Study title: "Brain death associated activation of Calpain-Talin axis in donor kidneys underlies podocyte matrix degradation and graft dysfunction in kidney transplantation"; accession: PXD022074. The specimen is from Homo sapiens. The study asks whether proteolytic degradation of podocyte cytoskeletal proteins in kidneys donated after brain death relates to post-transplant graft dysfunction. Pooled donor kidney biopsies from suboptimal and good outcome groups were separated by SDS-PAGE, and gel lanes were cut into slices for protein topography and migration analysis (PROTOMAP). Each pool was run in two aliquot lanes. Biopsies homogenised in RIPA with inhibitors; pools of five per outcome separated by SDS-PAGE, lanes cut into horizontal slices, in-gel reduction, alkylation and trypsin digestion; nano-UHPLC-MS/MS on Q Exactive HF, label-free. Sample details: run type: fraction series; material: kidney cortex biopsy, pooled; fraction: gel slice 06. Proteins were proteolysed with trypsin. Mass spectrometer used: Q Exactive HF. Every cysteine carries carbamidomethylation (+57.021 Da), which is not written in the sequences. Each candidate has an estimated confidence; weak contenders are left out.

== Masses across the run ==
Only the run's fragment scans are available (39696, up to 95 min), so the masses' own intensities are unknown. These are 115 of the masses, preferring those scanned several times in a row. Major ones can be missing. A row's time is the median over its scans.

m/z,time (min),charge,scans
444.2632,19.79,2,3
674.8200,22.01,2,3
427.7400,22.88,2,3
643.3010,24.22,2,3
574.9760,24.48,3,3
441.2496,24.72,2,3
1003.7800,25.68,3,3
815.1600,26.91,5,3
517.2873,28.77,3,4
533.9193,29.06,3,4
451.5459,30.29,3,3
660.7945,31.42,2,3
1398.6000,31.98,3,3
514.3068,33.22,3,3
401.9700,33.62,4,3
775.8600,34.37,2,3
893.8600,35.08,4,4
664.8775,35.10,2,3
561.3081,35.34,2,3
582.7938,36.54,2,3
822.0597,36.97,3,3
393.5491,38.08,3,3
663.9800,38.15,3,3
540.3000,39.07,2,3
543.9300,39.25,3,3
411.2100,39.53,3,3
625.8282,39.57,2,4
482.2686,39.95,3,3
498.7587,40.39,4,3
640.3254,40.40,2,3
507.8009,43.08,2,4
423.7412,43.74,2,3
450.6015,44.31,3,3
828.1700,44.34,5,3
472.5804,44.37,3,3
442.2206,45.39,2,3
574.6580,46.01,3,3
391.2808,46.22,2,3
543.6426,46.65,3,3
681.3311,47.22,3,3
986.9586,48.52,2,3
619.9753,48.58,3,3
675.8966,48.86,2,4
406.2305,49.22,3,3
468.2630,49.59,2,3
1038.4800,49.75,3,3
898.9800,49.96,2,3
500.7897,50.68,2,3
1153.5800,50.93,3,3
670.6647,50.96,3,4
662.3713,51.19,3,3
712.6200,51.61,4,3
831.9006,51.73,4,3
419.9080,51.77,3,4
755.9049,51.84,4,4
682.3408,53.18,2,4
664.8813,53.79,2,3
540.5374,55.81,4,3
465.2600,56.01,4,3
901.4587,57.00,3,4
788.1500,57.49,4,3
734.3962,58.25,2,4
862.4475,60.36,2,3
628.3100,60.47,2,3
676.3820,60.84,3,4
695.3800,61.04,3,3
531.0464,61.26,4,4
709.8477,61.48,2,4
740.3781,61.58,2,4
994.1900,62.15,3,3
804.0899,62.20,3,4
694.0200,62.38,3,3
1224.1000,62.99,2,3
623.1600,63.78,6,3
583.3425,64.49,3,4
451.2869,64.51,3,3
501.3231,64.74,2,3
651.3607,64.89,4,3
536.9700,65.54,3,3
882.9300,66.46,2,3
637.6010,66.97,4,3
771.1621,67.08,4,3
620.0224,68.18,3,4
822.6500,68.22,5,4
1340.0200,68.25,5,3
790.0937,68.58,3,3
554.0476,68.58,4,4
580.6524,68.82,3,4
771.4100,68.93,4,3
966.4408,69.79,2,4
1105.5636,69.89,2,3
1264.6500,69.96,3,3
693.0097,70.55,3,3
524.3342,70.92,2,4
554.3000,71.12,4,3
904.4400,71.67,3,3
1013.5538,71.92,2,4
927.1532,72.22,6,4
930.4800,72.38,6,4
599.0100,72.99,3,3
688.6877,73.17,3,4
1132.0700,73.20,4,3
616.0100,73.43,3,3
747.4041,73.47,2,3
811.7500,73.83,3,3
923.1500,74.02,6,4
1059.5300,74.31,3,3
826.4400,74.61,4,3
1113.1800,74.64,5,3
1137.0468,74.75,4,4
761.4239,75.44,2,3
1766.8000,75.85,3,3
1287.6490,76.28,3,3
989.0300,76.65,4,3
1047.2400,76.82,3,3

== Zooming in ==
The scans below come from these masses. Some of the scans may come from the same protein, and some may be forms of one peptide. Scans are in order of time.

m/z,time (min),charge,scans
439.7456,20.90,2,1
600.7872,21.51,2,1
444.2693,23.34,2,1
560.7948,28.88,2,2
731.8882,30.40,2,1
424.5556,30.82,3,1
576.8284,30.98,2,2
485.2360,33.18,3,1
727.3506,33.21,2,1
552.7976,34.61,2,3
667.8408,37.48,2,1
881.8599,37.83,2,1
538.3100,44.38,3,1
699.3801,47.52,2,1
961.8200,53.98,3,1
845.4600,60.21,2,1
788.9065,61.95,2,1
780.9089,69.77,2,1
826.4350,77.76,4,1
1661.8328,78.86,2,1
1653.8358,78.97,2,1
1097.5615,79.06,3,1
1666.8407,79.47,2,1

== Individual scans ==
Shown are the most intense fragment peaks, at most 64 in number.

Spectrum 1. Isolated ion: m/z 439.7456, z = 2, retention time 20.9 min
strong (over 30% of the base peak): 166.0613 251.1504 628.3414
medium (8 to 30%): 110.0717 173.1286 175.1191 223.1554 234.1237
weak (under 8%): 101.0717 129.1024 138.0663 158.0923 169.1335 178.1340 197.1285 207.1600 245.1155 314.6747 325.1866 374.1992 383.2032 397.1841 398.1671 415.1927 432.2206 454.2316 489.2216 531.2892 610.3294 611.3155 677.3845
What each peak is: immonium Q = 101.0717 | immonium H = 110.0717 | y1-NH3 = 158.0923 | internal-PV-CO = 169.1335 | y1 = 175.1191 | internal-PV = 197.1285 | a2 = 223.1554 | b2 = 251.1504 | y5(2+) = 314.6747 | internal-PVQ = 325.1866 | y6-H2O(2+) = 374.1992 | y6(2+) = 383.2032 | y3-NH3 = 415.1927 | y3 = 432.2206 | internal-PVQE = 454.2316 | y4 = 531.2892 | y5-H2O = 610.3294 | y5-NH3 = 611.3155 | y5 = 628.3414
Likeliest peptide: IHPVQER
Reliability: 0.95
Source protein: Aldehyde oxidase (AOX1, Q06278) (or a close relative)

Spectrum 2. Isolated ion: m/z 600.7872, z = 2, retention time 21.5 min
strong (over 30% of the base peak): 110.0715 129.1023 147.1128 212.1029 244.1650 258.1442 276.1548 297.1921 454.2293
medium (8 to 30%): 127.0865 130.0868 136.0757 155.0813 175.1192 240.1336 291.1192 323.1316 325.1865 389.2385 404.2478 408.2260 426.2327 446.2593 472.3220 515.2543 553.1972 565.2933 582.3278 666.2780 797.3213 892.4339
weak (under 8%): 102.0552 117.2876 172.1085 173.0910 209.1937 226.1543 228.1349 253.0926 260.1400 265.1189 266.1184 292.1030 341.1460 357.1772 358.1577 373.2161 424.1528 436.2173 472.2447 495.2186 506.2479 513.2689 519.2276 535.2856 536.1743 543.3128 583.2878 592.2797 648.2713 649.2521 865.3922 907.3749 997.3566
What each peak is: immonium E = 102.0552 | immonium H = 110.0715 | y1-H2O = 129.1023 | y1-NH3 = 130.0868 | y1 = 147.1128 | y2-H2O = 258.1442 | y2 = 276.1548 | b3-H2O = 291.1192 | b3-NH3 = 292.1030 | internal-DEL = 358.1577 | y3 = 404.2478 | b4 = 424.1528 | internal-HDEL = 495.2186 | y8-H2O(2+) = 506.2479 | y8(2+) = 515.2543 | b9-NH3(2+) = 519.2276 | y4 = 535.2856 | b5-NH3 = 536.1743 | b5 = 553.1972 | prec-NH3(2+) = 592.2797 | b6-H2O = 648.2713 | b6-NH3 = 649.2521 | b6 = 666.2780 | b7 = 797.3213 | y7 = 892.4339
Likeliest peptide: GNHDELMKEK
Reliability: 0.99
Source protein: ATP-dependent translocase ABCB1 (ABCB1, P08183)

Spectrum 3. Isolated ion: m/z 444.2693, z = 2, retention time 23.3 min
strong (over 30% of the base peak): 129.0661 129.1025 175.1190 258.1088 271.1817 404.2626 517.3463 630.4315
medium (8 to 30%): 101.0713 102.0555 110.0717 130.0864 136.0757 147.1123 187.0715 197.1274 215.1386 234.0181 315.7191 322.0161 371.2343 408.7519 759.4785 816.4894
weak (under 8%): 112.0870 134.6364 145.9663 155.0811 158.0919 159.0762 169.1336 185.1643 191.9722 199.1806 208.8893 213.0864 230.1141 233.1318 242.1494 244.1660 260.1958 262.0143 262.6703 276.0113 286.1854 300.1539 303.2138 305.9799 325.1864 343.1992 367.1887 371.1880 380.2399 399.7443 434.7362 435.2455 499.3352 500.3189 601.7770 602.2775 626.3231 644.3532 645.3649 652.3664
What each peak is: a2 = 101.0713 | immonium E = 102.0555 | immonium R-NH3 = 112.0870 | b2 = 129.0661 | y1-NH3 = 158.0919 | internal-GE-CO = 159.0762 | y1 = 175.1190 | internal-GE = 187.0715 | internal-LT-H2O = 197.1274 | internal-LT = 215.1386 | a3 = 230.1141 | b3 = 258.1088 | y2-NH3 = 286.1854 | internal-GEI = 300.1539 | y2 = 303.2138 | y5(2+) = 315.7191 | y6-H2O(2+) = 371.2343 | y6(2+) = 380.2399 | y7-H2O(2+) = 399.7443 | y3 = 404.2626 | y7(2+) = 408.7519 | y4-H2O = 499.3352 | y4-NH3 = 500.3189 | y4 = 517.3463 | y5 = 630.4315 | y6 = 759.4785 | y7 = 816.4894
Likeliest peptide: AGEILTKR
Reliability: 0.99
Source protein: ATP-dependent translocase ABCB1 (ABCB1, P08183)

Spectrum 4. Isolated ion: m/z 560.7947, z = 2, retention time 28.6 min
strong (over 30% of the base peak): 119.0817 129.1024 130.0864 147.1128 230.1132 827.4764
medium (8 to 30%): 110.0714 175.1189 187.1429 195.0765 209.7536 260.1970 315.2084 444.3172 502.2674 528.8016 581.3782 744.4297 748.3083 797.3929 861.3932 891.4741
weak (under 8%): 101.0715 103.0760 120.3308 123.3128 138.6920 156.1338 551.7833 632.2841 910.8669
What each peak is: immonium Q = 101.0715 | immonium H = 110.0714 | y1-H2O = 129.1024 | y1-NH3 = 130.0864 | y1 = 147.1128 | b2 = 230.1132 | y2 = 260.1970 | y4 = 444.3172 | prec-H2O(2+) = 551.7833 | y5 = 581.3782 | b6 = 748.3083 | b7-CH4SO = 797.3929 | y7-CH4SO = 827.4764 | b7 = 861.3932 | y7 = 891.4741
Likeliest peptide: TQM[Oxidation]YHALLK
Reliability: 0.99
Source protein: Aldehyde oxidase (AOX1, Q06278)

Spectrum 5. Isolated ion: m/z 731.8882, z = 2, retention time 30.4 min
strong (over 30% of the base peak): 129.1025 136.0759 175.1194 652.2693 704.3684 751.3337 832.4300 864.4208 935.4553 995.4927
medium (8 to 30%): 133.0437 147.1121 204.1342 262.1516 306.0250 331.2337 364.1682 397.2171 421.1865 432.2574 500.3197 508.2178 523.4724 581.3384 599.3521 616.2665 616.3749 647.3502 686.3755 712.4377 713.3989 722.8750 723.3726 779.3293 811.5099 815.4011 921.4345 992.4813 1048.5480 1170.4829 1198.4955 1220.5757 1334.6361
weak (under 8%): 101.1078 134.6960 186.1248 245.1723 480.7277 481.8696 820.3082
What each peak is: a1 = 101.1078 | y1-H2O = 129.1025 | immonium C(cam) = 133.0437 | y1 = 147.1121 | b2 = 186.1248 | y2 = 204.1342 | y3 = 364.1682 | b4-H2O = 397.2171 | y4 = 421.1865 | y5 = 508.2178 | b6-H2O = 581.3384 | b6 = 599.3521 | y7 = 652.2693 | b7 = 712.4377 | prec-H2O(2+) = 722.8750 | prec-NH3(2+) = 723.3726 | y8 = 751.3337 | b8 = 811.5099 | y9 = 864.4208 | y10 = 935.4553 | y11 = 1048.5480
Likeliest peptide: KGQTLALVGSSGCGK
Reliability: 0.99
Source protein: ATP-dependent translocase ABCB1 (ABCB1, P08183) (or a close relative)
Likely interfering peptide: ARDEGSYTCSAYQGSQAVSR [z=3] - y1 = 175.1194 | y2 = 262.1516 | y4 = 432.2574 | b6 = 616.2665 | y6 = 647.3502 | y7 = 704.3684 | b7 = 779.3293 | y8 = 832.4300 | y9 = 995.4927

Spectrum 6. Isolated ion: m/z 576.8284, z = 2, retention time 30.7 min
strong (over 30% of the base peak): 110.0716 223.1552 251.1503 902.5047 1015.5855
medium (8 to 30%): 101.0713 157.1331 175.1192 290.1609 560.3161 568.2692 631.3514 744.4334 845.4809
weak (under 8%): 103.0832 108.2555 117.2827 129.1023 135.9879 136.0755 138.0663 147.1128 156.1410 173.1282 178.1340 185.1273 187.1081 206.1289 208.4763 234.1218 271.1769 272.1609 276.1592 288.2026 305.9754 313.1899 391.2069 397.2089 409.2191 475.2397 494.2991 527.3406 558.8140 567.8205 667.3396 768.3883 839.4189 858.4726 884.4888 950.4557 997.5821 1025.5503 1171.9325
What each peak is: immonium Q = 101.0713 | immonium H = 110.0716 | internal-LA-CO = 157.1331 | y1 = 175.1192 | internal-LA = 185.1273 | a2 = 223.1552 | b2 = 251.1503 | y2-NH3 = 271.1769 | internal-LGT = 272.1609 | y2 = 288.2026 | b3-H2O = 290.1609 | b4-H2O = 391.2069 | b4 = 409.2191 | y5 = 560.3161 | prec-H2O(2+) = 567.8205 | y6 = 631.3514 | y7 = 744.4334 | y8 = 845.4809 | y9-H2O = 884.4888 | y9 = 902.5047 | y10-H2O = 997.5821 | y10 = 1015.5855
Likeliest peptide: HLGTLAGSQIR
Reliability: 0.99
Source protein: Aldehyde oxidase (AOX1, Q06278)

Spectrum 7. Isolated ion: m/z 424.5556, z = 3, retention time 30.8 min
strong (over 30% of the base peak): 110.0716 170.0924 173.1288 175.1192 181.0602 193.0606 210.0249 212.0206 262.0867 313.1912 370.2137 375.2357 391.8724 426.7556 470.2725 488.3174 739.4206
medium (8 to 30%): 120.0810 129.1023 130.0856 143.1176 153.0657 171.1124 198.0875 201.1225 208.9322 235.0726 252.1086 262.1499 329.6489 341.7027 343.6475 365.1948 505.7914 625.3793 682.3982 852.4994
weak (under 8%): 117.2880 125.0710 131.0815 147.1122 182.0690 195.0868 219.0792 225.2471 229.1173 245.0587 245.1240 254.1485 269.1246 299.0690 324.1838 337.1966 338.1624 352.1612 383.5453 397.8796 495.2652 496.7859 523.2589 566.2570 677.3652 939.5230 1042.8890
What each peak is: immonium H = 110.0716 | internal-LG-CO = 143.1176 | internal-LG = 171.1124 | internal-SL-CO = 173.1288 | y1 = 175.1192 | internal-GH = 195.0868 | b2-CH4SO = 198.0875 | internal-SL = 201.1225 | internal-M[Oxidation]A = 219.0792 | b2-NH3 = 245.0587 | y2-NH3 = 245.1240 | internal-GGH = 252.1086 | b2 = 262.0867 | y2 = 262.1499 | b3-CH4SO = 269.1246 | y5(2+) = 313.1912 | y6(2+) = 341.7027 | internal-LGGH = 365.1948 | y7(2+) = 370.2137 | y3 = 375.2357 | y8(2+) = 426.7556 | y9(2+) = 470.2725 | y4 = 488.3174 | y10-H2O(2+) = 496.7859 | y10(2+) = 505.7914 | y5 = 625.3793 | y6 = 682.3982 | y7 = 739.4206 | y8 = 852.4994 | y9 = 939.5230
Likeliest peptide: NM[Oxidation]ASLGGHIISR
Reliability: 0.99
Source protein: Aldehyde oxidase (AOX1, Q06278)

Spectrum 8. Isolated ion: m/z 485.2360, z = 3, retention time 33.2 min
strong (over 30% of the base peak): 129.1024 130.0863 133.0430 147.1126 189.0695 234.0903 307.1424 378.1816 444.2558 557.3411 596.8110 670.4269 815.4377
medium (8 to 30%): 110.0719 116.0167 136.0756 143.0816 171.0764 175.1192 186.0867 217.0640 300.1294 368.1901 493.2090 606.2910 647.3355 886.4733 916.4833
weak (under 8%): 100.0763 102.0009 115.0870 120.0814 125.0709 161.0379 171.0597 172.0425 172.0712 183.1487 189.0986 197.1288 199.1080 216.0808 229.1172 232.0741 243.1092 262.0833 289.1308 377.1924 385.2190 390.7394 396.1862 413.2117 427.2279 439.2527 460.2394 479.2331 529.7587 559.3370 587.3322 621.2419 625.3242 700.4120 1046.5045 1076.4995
What each peak is: y1-H2O = 129.1024 | y1-NH3 = 130.0863 | a1 = 133.0430 | immonium Y = 136.0756 | y1 = 147.1126 | internal-ID = 229.1172 | internal-AC = 232.0741 | a2 = 234.0903 | b2 = 262.0833 | y2-H2O = 289.1308 | y2 = 307.1424 | internal-GYR = 377.1924 | y3 = 378.1816 | internal-PIID = 439.2527 | prec-H2O(3+) = 479.2331 | y4 = 493.2090 | b9-H2O(2+) = 529.7587 | y10(2+) = 596.8110 | y5 = 606.2910 | b5-NH3 = 621.2419 | y11(2+) = 647.3355
Likeliest peptide: CTGYRPIIDACK
Reliability: 0.99
Source protein: Aldehyde oxidase (AOX1, Q06278)

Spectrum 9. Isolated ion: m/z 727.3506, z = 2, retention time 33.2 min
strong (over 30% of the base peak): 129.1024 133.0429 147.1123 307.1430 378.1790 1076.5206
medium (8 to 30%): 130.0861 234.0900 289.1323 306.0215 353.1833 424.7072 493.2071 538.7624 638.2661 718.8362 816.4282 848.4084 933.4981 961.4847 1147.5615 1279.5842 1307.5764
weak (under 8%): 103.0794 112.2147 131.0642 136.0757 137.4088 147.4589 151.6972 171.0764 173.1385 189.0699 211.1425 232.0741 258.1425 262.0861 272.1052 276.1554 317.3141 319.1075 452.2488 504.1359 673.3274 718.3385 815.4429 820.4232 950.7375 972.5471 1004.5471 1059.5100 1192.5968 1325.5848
The same neutral mass as scan 8, in a different charge state and at about the same time. Shared peaks include scan 8's b2, y1, y2, y3 and y4.
What each peak is: y1-H2O = 129.1024 | y1-NH3 = 130.0861 | a1 = 133.0429 | immonium Y = 136.0757 | y1 = 147.1123 | internal-PI = 211.1425 | internal-AC = 232.0741 | a2 = 234.0900 | b2 = 262.0861 | y2-H2O = 289.1323 | y2 = 307.1430 | b3 = 319.1075 | y3 = 378.1790 | b7(2+) = 424.7072 | y4 = 493.2071 | b9(2+) = 538.7624 | b5 = 638.2661 | prec-H2O(2+) = 718.3385 | prec-NH3(2+) = 718.8362 | y7 = 816.4282 | b7 = 848.4084 | a8 = 933.4981 | b8 = 961.4847 | b9-NH3 = 1059.5100 | b9 = 1076.5206 | b10 = 1147.5615 | y10 = 1192.5968 | a11 = 1279.5842 | b11 = 1307.5764
Likeliest peptide: CTGYRPIIDACK
Reliability: 0.99
Source protein: Aldehyde oxidase (AOX1, Q06278)

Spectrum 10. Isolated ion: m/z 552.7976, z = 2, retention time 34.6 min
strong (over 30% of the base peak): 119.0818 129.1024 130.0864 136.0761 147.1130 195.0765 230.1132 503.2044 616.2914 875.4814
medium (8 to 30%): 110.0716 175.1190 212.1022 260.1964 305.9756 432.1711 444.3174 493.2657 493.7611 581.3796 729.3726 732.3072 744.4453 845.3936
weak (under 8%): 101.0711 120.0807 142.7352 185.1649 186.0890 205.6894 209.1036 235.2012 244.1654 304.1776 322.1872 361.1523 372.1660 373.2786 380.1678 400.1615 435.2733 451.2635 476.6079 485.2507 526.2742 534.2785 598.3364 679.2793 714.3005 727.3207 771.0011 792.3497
Against scan 4, the neutral mass is about 15.99 Da lighter. Shared peaks include that scan's b2, y1, y2, y4 and y5. Shifted by that mass: that scan's b6 to 732.3072, b7 to 845.3936, y7 to 875.4814.
What each peak is: immonium Q = 101.0711 | immonium H = 110.0716 | y1-H2O = 129.1024 | y1-NH3 = 130.0864 | immonium Y = 136.0761 | y1 = 147.1130 | internal-HA = 209.1036 | b2-H2O = 212.1022 | b2 = 230.1132 | y2 = 260.1964 | internal-HAL = 322.1872 | b3 = 361.1523 | internal-YHA = 372.1660 | y3 = 373.2786 | internal-MYH = 432.1711 | internal-HALL = 435.2733 | y4 = 444.3174 | internal-YHAL = 485.2507 | y8-NH3(2+) = 493.7611 | internal-MYHA = 503.2044 | y5 = 581.3796 | b6-H2O = 714.3005 | b6 = 732.3072 | y6 = 744.4453 | b7 = 845.3936 | y7 = 875.4814
Likeliest peptide: TQMYHALLK
Reliability: 0.99
Source protein: Aldehyde oxidase (AOX1, Q06278)

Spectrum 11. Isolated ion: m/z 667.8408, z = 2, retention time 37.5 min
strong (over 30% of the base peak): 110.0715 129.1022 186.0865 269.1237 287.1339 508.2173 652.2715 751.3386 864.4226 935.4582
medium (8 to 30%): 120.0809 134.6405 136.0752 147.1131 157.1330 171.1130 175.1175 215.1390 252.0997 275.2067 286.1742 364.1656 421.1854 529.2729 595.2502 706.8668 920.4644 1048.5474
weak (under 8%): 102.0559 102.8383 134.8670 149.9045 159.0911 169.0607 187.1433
Against scan 5, the neutral mass is about 128.09 Da lighter. The peaks in common include that scan's y3, y4, y5, y7, y8, y9, y10 and y11.
What each peak is: y1-H2O = 129.1022 | y1 = 147.1131 | b2-NH3 = 169.0607 | b2 = 186.0865 | internal-TL-CO = 187.1433 | internal-TL = 215.1390 | b3-H2O = 269.1237 | internal-TLA = 286.1742 | b3 = 287.1339 | y3 = 364.1656 | y4 = 421.1854 | y5 = 508.2173 | y6 = 595.2502 | y7 = 652.2715 | y8 = 751.3386 | y9 = 864.4226 | y10 = 935.4582 | y11 = 1048.5474
Likeliest peptide: GQTLALVGSSGCGK
Reliability: 0.99
Source protein: ATP-dependent translocase ABCB1 (ABCB1, P08183) (or a close relative)

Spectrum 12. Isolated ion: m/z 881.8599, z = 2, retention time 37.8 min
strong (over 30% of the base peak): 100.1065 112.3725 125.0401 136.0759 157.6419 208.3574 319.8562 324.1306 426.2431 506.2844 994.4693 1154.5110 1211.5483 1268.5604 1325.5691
What each peak is: immonium Y = 136.0759 | y4 = 506.2844 | y9 = 994.4693 | y10 = 1154.5110 | y11 = 1211.5483 | y12 = 1268.5604 | y13 = 1325.5691
Likeliest peptide: YGCGGGGCGACTVMISR
Reliability: 0.90
Source protein: Aldehyde oxidase (AOX1, Q06278)

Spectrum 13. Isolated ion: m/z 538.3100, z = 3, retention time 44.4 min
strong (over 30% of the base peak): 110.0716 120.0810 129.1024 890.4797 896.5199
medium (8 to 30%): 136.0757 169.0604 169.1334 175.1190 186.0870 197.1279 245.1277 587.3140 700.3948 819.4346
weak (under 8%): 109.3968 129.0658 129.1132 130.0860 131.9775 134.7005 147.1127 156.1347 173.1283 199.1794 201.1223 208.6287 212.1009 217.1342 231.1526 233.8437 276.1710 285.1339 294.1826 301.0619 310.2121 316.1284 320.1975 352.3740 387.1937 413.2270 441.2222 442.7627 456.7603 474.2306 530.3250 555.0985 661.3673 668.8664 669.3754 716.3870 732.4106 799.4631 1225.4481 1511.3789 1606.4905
What each peak is: immonium H = 110.0716 | immonium F = 120.0810 | immonium R = 129.1132 | y1 = 175.1190 | b2 = 276.1710 | internal-PVI = 310.2121 | y3 = 387.1937 | internal-GVFH = 441.2222 | b8(2+) = 456.7603 | y4 = 474.2306 | y5 = 587.3140 | y12(2+) = 668.8664 | y6 = 700.3948 | b6 = 716.3870 | y7 = 799.4631 | y8 = 896.5199
Likeliest peptide: FKGVFHPVIISPDR picked at isotope +1
Reliability: 0.99
Source protein: Aldehyde oxidase (AOX1, Q06278)

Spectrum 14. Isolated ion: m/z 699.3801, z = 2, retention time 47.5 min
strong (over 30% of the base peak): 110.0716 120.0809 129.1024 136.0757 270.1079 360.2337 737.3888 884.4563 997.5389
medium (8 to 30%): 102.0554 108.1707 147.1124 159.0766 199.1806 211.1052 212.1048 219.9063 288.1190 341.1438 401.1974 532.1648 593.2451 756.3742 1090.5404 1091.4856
What each peak is: immonium E = 102.0554 | immonium F = 120.0809 | y1-H2O = 129.1024 | immonium Y = 136.0757 | y1 = 147.1124 | b2 = 159.0766 | b3-H2O = 270.1079 | b3 = 288.1190 | y3 = 360.2337 | b4 = 401.1974 | y6 = 737.3888 | y7 = 884.4563 | y8 = 997.5389
Likeliest peptide: ASELLFYVN[Deamidated]GRK
Reliability: 0.99
Source protein: Aldehyde oxidase (AOX1, Q06278)

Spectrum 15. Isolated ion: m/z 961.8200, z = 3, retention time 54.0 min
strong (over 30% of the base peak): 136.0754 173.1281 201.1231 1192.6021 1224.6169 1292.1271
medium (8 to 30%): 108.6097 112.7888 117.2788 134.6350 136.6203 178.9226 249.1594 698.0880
What each peak is: immonium Y = 136.0754 | a2 = 173.1281 | b2 = 201.1231 | y10 = 1224.6169 | y21(2+) = 1292.1271
Likeliest peptide: TVVSLTQEQKFEHMYAQSLQVPYR picked at isotope +1
Reliability: 0.55
Other possibilities: something else, 0.45
Source protein: ATP-dependent translocase ABCB1 (ABCB1, P08183), if the peptide is right

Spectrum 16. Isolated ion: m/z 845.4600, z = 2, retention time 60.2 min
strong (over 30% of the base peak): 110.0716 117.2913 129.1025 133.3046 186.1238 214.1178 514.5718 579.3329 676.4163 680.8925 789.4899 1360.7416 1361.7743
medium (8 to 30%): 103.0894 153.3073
What each peak is: y1-H2O = 129.1025 | a2 = 186.1238 | b2 = 214.1178 | y5 = 676.4163 | y11(2+) = 680.8925 | y6 = 789.4899 | y11 = 1360.7416
Likeliest peptide: NVDPETMLLPYLRK picked at isotope +1
Reliability: 0.90
Source protein: Aldehyde oxidase (AOX1, Q06278)

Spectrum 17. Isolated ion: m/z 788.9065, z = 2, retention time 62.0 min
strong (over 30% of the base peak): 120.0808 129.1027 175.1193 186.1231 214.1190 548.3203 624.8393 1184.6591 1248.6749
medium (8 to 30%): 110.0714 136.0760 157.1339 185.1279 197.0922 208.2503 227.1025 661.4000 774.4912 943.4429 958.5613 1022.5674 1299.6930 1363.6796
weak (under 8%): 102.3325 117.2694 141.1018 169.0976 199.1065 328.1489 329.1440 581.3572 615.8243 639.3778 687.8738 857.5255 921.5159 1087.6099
What each peak is: immonium Y = 136.0760 | y1 = 175.1193 | a2 = 186.1231 | b2-NH3 = 197.0922 | internal-PE-CO = 199.1065 | b2 = 214.1190 | internal-PE = 227.1025 | internal-PET = 328.1489 | b3 = 329.1440 | y4 = 548.3203 | y10-H2O(2+) = 615.8243 | y10(2+) = 624.8393 | y5 = 661.4000 | y6 = 774.4912 | y7-CH4SO = 857.5255 | y7 = 921.5159 | y8 = 1022.5674 | y9-CH4SO = 1087.6099 | y10 = 1248.6749 | y11-CH4SO = 1299.6930 | y11 = 1363.6796
Likeliest peptide: NVDPETM[Oxidation]LLPYLR
Reliability: 0.99
Source protein: Aldehyde oxidase (AOX1, Q06278)

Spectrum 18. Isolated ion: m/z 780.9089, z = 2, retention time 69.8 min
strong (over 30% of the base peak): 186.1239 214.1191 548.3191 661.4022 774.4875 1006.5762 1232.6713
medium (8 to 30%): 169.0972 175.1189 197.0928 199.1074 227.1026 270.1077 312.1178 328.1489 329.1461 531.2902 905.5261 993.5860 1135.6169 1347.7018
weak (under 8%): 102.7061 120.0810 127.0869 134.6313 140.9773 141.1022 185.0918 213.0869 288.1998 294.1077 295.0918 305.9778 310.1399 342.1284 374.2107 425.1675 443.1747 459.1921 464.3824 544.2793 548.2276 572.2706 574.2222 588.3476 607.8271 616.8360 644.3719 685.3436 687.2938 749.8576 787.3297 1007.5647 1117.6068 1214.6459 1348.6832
Relative to scan 17, the neutral mass is about 16.00 Da lighter. Shared peaks include that scan's b2, b3, y1, y4, y5 and y6. Moved by the same mass, divided by the ion's charge: that scan's y7 to 905.5261, y8 to 1006.5762, y10 to 1232.6713, y10(2+) to 616.8360, y11 to 1347.7018.
What each peak is: y1 = 175.1189 | internal-DP-CO = 185.0918 | a2 = 186.1239 | b2-NH3 = 197.0928 | internal-PE-CO = 199.1074 | internal-DP = 213.0869 | b2 = 214.1191 | internal-PE = 227.1026 | y2 = 288.1998 | internal-PET-H2O = 310.1399 | b3-NH3 = 312.1178 | internal-PET = 328.1489 | b3 = 329.1461 | internal-DPE = 342.1284 | internal-LPY = 374.2107 | internal-DPET = 443.1747 | internal-PETM = 459.1921 | y4-NH3 = 531.2902 | y4 = 548.3191 | internal-PETML = 572.2706 | y10(2+) = 616.8360 | y5-NH3 = 644.3719 | y5 = 661.4022 | y6 = 774.4875 | b7 = 787.3297 | y7 = 905.5261 | y8 = 1006.5762 | y9-H2O = 1117.6068 | y9 = 1135.6169 | y10 = 1232.6713 | y11 = 1347.7018
Likeliest peptide: NVDPETMLLPYLR
Reliability: 0.99
Source protein: Aldehyde oxidase (AOX1, Q06278)

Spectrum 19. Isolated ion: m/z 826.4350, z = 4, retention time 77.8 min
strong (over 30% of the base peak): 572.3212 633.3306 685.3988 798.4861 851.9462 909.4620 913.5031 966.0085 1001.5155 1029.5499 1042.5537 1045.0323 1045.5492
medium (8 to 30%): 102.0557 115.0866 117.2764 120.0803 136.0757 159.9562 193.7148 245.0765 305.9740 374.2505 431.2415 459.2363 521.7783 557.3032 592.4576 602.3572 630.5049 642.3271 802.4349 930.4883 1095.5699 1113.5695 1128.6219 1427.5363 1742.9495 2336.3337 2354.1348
What each peak is: immonium E = 102.0557 | internal-DE = 245.0765 | y3 = 374.2505 | b4 = 459.2363 | b9(2+) = 521.7783 | b10(2+) = 557.3032 | b5 = 572.3212 | y5 = 602.3572 | b12-H2O(2+) = 642.3271 | b6 = 685.3988 | b7 = 798.4861 | y7 = 802.4349 | y15(2+) = 851.9462 | y16(2+) = 909.4620 | b8 = 913.5031 | y8 = 930.4883 | y17(2+) = 966.0085 | y18(2+) = 1001.5155 | y9 = 1029.5499 | b9 = 1042.5537 | y19(2+) = 1045.0323 | y20(2+) = 1095.5699 | b10 = 1113.5695 | y10 = 1128.6219
Likeliest peptide: [Gln->pyro-Glu]-QPHILLLDEATSALDTESEKVVQEALDKAR
Reliability: 0.99
Source protein: ATP-dependent translocase ABCB1 (ABCB1, P08183)

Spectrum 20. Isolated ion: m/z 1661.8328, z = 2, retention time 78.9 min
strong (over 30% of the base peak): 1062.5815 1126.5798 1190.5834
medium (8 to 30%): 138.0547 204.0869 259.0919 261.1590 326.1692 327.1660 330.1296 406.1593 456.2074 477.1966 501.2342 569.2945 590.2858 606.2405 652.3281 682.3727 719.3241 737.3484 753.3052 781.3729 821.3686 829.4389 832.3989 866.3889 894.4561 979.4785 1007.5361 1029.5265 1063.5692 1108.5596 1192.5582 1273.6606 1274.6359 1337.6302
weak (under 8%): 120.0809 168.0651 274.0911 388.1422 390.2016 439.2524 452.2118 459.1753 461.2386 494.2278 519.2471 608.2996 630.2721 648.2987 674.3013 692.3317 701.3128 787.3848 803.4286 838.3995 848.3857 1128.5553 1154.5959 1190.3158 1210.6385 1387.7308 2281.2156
What each peak is: immonium F = 120.0809 | b2 = 261.1590 | internal-PLD = 326.1692 | internal-PTQ = 327.1660 | internal-AEE = 330.1296 | internal-EFL = 390.2016 | internal-EEF = 406.1593 | internal-LPLD = 439.2524 | internal-PTQE = 456.2074 | internal-AEEE = 459.1753 | b4 = 461.2386 | y4-NH3 = 477.1966 | y4 = 494.2278 | internal-EEFL = 519.2471 | internal-PTQEL = 569.2945 | b5 = 590.2858 | internal-PLDPTQ = 652.3281 | internal-PTQELI = 682.3727 | b6-H2O = 701.3128 | b6 = 719.3241 | y7-CH4SO = 803.4286 | a7 = 838.3995 | b7-H2O = 848.3857 | b7 = 866.3889 | b8 = 979.4785 | y9-CH4SO = 1029.5265 | y10-CH4SO = 1126.5798 | y10 = 1190.5834 | y11 = 1337.6302
Likeliest peptide: LFAEEEFLPLDPTQELIFPPELM[Oxidation]IM[Oxidation]AEK
Reliability: 0.90
Source protein: Aldehyde oxidase (AOX1, Q06278)

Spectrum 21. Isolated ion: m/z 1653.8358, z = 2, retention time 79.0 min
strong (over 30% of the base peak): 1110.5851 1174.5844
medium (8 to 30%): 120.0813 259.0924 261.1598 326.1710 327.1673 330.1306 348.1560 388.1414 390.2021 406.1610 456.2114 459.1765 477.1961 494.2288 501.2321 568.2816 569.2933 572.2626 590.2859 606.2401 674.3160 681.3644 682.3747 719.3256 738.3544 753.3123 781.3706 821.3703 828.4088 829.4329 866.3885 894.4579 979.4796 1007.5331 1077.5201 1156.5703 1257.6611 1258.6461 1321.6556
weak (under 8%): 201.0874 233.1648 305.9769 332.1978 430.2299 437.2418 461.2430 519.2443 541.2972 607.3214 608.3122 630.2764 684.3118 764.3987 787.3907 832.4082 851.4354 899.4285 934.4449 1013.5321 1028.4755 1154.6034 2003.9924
Relative to scan 20, the neutral mass is about 15.99 Da lighter. Shared peaks include scan 20's b2, b4, b5, b6, b7, b8 and y4. Shifted by that mass: that scan's y10 to 1174.5844, y11 to 1321.6556.
What each peak is: immonium F = 120.0813 | internal-AE = 201.0874 | a2 = 233.1648 | internal-EE = 259.0924 | b2 = 261.1598 | internal-PLD = 326.1710 | internal-PTQ = 327.1673 | internal-AEE = 330.1306 | b3 = 332.1978 | internal-FAE = 348.1560 | internal-EFL = 390.2021 | internal-EEF = 406.1610 | y4-CH4SO = 430.2299 | internal-PPEL = 437.2418 | internal-PTQE = 456.2114 | internal-AEEE = 459.1765 | b4 = 461.2430 | y4-NH3 = 477.1961 | y4 = 494.2288 | internal-EEFL = 519.2443 | internal-PPELM = 568.2816 | internal-PTQEL = 569.2933 | b5 = 590.2859 | y5 = 607.3214 | internal-PPELMI = 681.3644 | internal-PTQELI = 682.3747 | b6 = 719.3256 | y6 = 738.3544 | y7 = 851.4354 | b7 = 866.3885 | y15-NH3(2+) = 894.4579 | b8 = 979.4796 | y9-CH4SO = 1013.5321 | y9 = 1077.5201 | y10-CH4SO = 1110.5851 | y10-H2O = 1156.5703 | y10 = 1174.5844 | y11-CH4SO = 1257.6611 | y11 = 1321.6556
Likeliest peptide: LFAEEEFLPLDPTQELIFPPELMIM[Oxidation]AEK
Reliability: 0.99
Source protein: Aldehyde oxidase (AOX1, Q06278)

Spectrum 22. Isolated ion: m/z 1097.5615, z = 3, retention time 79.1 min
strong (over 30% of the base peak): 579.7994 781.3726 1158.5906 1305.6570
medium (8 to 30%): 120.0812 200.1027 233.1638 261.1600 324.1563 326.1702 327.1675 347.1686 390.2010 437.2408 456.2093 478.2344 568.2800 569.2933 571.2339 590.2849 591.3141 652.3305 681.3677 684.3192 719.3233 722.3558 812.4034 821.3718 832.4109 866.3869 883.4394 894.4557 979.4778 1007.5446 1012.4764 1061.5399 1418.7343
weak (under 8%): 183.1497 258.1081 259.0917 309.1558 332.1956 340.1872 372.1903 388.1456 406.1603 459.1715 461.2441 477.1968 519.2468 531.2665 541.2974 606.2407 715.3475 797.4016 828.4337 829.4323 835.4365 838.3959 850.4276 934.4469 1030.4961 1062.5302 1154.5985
Relative to scan 21, this peptide measures about 15.99 Da lighter. The peaks in common include scan 21's b2, b3, b4, b5, b6, b7 and b8. Shifted by that mass: scan 21's y4 to 478.2344, y5 to 591.3141, y6 to 722.3558, y7 to 835.4365, y9 to 1061.5399.
What each peak is: immonium F = 120.0812 | a2 = 233.1638 | internal-QE = 258.1081 | internal-EE = 259.0917 | b2 = 261.1600 | internal-PTQ-H2O = 309.1558 | internal-PPE = 324.1563 | internal-PLD = 326.1702 | internal-PTQ = 327.1675 | b3 = 332.1956 | internal-PEL = 340.1872 | internal-EFL-H2O = 372.1903 | internal-EFL = 390.2010 | internal-EEF = 406.1603 | internal-PPEL = 437.2408 | internal-PTQE = 456.2093 | internal-AEEE = 459.1715 | b4 = 461.2441 | internal-FAEE = 477.1968 | y4 = 478.2344 | internal-EEFL = 519.2468 | y9(2+) = 531.2665 | internal-PPELM = 568.2800 | internal-PTQEL = 569.2933 | y10(2+) = 579.7994 | b5 = 590.2849 | y5 = 591.3141 | internal-PLDPTQ = 652.3305 | internal-PPELMI = 681.3677 | internal-PELMIM = 715.3475 | b6 = 719.3233 | y6 = 722.3558 | y7 = 835.4365 | a7 = 838.3959 | b7 = 866.3869 | b8 = 979.4778 | y9 = 1061.5399 | y10 = 1158.5906 | y11 = 1305.6570 | y12 = 1418.7343
Likeliest peptide: LFAEEEFLPLDPTQELIFPPELMIMAEK
Reliability: 0.99
Source protein: Aldehyde oxidase (AOX1, Q06278)

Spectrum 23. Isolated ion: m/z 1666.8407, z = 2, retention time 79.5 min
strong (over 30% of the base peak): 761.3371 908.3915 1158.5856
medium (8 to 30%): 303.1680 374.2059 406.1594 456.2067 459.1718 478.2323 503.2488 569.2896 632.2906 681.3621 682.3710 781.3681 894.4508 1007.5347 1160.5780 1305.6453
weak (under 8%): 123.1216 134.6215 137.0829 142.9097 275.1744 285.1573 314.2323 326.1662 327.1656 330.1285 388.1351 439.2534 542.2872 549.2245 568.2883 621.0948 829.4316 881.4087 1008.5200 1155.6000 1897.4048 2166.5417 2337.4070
What each peak is: a2 = 275.1744 | b2-H2O = 285.1573 | b2 = 303.1680 | internal-PTQ = 327.1656 | internal-AEE = 330.1285 | b3 = 374.2059 | internal-EEE = 388.1351 | internal-EEF = 406.1594 | internal-LPLD = 439.2534 | internal-PTQE = 456.2067 | internal-AEEE = 459.1718 | y4 = 478.2323 | b4 = 503.2488 | internal-PTQEL = 569.2896 | b5 = 632.2906 | internal-PPELMI = 681.3621 | internal-PTQELI = 682.3710 | b6 = 761.3371 | b7 = 908.3915 | y10 = 1158.5856 | y11 = 1305.6453
Likeliest peptide: [Acetyl]-LFAEEEFLPLDPTQELIFPPELMIMAEK
Reliability: 0.40
Other possibilities: something else, 0.60
Source protein: Aldehyde oxidase (AOX1, Q06278), if the peptide is right

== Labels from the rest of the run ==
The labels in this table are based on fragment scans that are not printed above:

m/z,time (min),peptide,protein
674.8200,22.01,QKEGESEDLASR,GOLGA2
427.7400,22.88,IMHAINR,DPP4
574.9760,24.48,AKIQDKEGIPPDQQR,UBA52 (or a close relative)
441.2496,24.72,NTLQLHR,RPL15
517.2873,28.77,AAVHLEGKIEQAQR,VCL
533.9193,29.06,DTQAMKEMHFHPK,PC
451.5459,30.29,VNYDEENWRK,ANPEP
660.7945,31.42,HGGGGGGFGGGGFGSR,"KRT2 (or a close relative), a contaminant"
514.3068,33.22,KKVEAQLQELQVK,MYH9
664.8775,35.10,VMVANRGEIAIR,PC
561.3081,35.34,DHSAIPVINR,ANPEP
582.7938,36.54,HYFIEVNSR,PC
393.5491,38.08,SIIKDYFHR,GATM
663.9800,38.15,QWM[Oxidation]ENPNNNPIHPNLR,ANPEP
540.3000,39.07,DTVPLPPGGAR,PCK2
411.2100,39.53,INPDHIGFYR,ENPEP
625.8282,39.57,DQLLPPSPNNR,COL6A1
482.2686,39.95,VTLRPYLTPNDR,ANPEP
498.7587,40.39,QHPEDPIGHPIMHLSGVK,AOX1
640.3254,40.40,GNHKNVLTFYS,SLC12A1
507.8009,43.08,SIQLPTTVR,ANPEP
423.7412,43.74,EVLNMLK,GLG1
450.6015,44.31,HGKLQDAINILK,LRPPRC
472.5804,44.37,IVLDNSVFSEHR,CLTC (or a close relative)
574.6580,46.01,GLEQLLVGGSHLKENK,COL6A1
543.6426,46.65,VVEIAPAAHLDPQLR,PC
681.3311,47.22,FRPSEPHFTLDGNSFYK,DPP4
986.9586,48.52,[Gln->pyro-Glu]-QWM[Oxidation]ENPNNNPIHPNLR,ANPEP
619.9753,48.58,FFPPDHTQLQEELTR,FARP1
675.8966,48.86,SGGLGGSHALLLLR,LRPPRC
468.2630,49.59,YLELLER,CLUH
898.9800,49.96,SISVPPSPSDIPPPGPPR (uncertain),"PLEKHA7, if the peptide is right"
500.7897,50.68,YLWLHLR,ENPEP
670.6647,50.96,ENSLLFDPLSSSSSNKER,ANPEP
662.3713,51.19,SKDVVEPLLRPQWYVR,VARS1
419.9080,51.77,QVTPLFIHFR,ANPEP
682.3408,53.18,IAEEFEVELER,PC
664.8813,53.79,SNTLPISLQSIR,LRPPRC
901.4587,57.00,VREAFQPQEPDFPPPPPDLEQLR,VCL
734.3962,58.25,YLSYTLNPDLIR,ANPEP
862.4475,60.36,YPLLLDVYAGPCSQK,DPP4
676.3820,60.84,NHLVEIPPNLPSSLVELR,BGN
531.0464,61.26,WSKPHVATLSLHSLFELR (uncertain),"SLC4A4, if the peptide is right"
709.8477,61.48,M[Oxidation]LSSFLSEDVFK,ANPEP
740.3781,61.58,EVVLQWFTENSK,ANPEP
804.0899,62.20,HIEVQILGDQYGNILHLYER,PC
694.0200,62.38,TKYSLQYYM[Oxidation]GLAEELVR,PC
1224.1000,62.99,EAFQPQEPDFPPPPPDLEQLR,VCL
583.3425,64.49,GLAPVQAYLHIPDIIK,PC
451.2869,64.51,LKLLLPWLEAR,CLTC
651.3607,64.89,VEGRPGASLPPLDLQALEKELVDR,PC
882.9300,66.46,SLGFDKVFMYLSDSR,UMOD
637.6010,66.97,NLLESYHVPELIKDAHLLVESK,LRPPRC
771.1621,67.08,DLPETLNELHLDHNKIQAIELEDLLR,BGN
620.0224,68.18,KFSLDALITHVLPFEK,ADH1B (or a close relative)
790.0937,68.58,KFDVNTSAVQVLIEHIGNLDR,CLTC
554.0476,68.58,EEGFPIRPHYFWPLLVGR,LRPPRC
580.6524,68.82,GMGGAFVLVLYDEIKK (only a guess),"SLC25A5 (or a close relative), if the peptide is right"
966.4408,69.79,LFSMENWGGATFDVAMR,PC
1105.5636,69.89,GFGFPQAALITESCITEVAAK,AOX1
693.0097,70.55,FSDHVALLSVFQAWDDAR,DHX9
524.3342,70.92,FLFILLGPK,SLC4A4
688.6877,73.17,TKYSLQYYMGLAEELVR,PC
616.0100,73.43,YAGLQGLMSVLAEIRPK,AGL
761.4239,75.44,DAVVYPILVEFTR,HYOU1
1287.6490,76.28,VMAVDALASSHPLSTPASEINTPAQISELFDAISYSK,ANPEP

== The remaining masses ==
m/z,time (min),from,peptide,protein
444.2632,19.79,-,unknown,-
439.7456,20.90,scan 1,IHPVQER,AOX1 (or a close relative)
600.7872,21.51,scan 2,GNHDELMKEK,ABCB1
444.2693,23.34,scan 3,AGEILTKR,ABCB1
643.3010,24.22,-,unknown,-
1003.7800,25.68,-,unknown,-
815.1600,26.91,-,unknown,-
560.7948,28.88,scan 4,TQM[Oxidation]YHALLK,AOX1
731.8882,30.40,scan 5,KGQTLALVGSSGCGK,ABCB1 (or a close relative)
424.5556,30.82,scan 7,NM[Oxidation]ASLGGHIISR,AOX1
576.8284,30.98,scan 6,HLGTLAGSQIR,AOX1
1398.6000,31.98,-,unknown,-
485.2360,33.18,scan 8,CTGYRPIIDACK,AOX1
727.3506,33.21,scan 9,CTGYRPIIDACK,AOX1
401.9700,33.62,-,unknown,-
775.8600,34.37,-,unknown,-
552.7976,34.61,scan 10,TQMYHALLK,AOX1
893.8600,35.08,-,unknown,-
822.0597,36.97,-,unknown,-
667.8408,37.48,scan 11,GQTLALVGSSGCGK,ABCB1 (or a close relative)
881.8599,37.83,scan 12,YGCGGGGCGACTVMISR,AOX1
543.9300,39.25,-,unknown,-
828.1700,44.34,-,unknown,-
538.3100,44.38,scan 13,FKGVFHPVIISPDR picked at isotope +1,AOX1
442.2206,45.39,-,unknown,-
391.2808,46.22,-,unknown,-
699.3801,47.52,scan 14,ASELLFYVN[Deamidated]GRK,AOX1
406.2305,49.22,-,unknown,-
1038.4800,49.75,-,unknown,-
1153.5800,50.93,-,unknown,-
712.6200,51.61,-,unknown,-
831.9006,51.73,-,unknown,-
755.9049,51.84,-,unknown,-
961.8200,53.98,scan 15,TVVSLTQEQKFEHMYAQSLQVPYR picked at isotope +1 (uncertain),"ABCB1, if the peptide is right"
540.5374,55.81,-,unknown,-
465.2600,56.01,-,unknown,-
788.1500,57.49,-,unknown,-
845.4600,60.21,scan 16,NVDPETMLLPYLRK picked at isotope +1,AOX1
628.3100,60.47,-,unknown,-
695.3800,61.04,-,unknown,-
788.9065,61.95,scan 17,NVDPETM[Oxidation]LLPYLR,AOX1
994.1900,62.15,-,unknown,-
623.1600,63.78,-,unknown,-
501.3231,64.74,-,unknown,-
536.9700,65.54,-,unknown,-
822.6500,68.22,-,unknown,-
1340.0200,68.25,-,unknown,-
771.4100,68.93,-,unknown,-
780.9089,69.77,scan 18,NVDPETMLLPYLR,AOX1
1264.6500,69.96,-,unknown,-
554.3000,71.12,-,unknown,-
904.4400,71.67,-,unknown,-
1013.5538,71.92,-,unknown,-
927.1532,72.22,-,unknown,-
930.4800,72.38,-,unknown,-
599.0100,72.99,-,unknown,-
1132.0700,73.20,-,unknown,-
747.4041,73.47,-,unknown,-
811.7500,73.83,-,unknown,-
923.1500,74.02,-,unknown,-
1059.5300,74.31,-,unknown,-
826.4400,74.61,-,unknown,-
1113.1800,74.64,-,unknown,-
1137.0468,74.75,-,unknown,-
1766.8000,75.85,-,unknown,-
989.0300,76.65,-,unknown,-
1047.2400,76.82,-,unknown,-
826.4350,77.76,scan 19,[Gln->pyro-Glu]-QPHILLLDEATSALDTESEKVVQEALDKAR,ABCB1
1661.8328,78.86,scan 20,LFAEEEFLPLDPTQELIFPPELM[Oxidation]IM[Oxidation]AEK,AOX1
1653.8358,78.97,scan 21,LFAEEEFLPLDPTQELIFPPELMIM[Oxidation]AEK,AOX1
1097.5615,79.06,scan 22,LFAEEEFLPLDPTQELIFPPELMIMAEK,AOX1
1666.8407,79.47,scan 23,[Acetyl]-LFAEEEFLPLDPTQELIFPPELMIMAEK (only a guess),"AOX1, if the peptide is right"

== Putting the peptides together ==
- Scans 1, 4, 6, 7, 8, 9, 10, 12, 13, 14, 16, 17, 18, 20, 21 and 22: 11 peptides of Aldehyde oxidase (AOX1, Q06278). These scans cover residues 4-15, 20-33, 42-58, 99-105, 151-162, 201-228, 277-290 and 331-362 of its 1338 residues. 1 of the peptides could also come from a close relative. Scan 23 may belong here too.
- Scans 2, 3, 5, 11 and 19: 5 peptides of ATP-dependent translocase ABCB1 (ABCB1, P08183). These scans cover residues 610-619, 780-787, 1062-1076 and 1193-1222 of its 1280 residues. 2 of the peptides could also come from a close relative. Scan 15 may belong here too.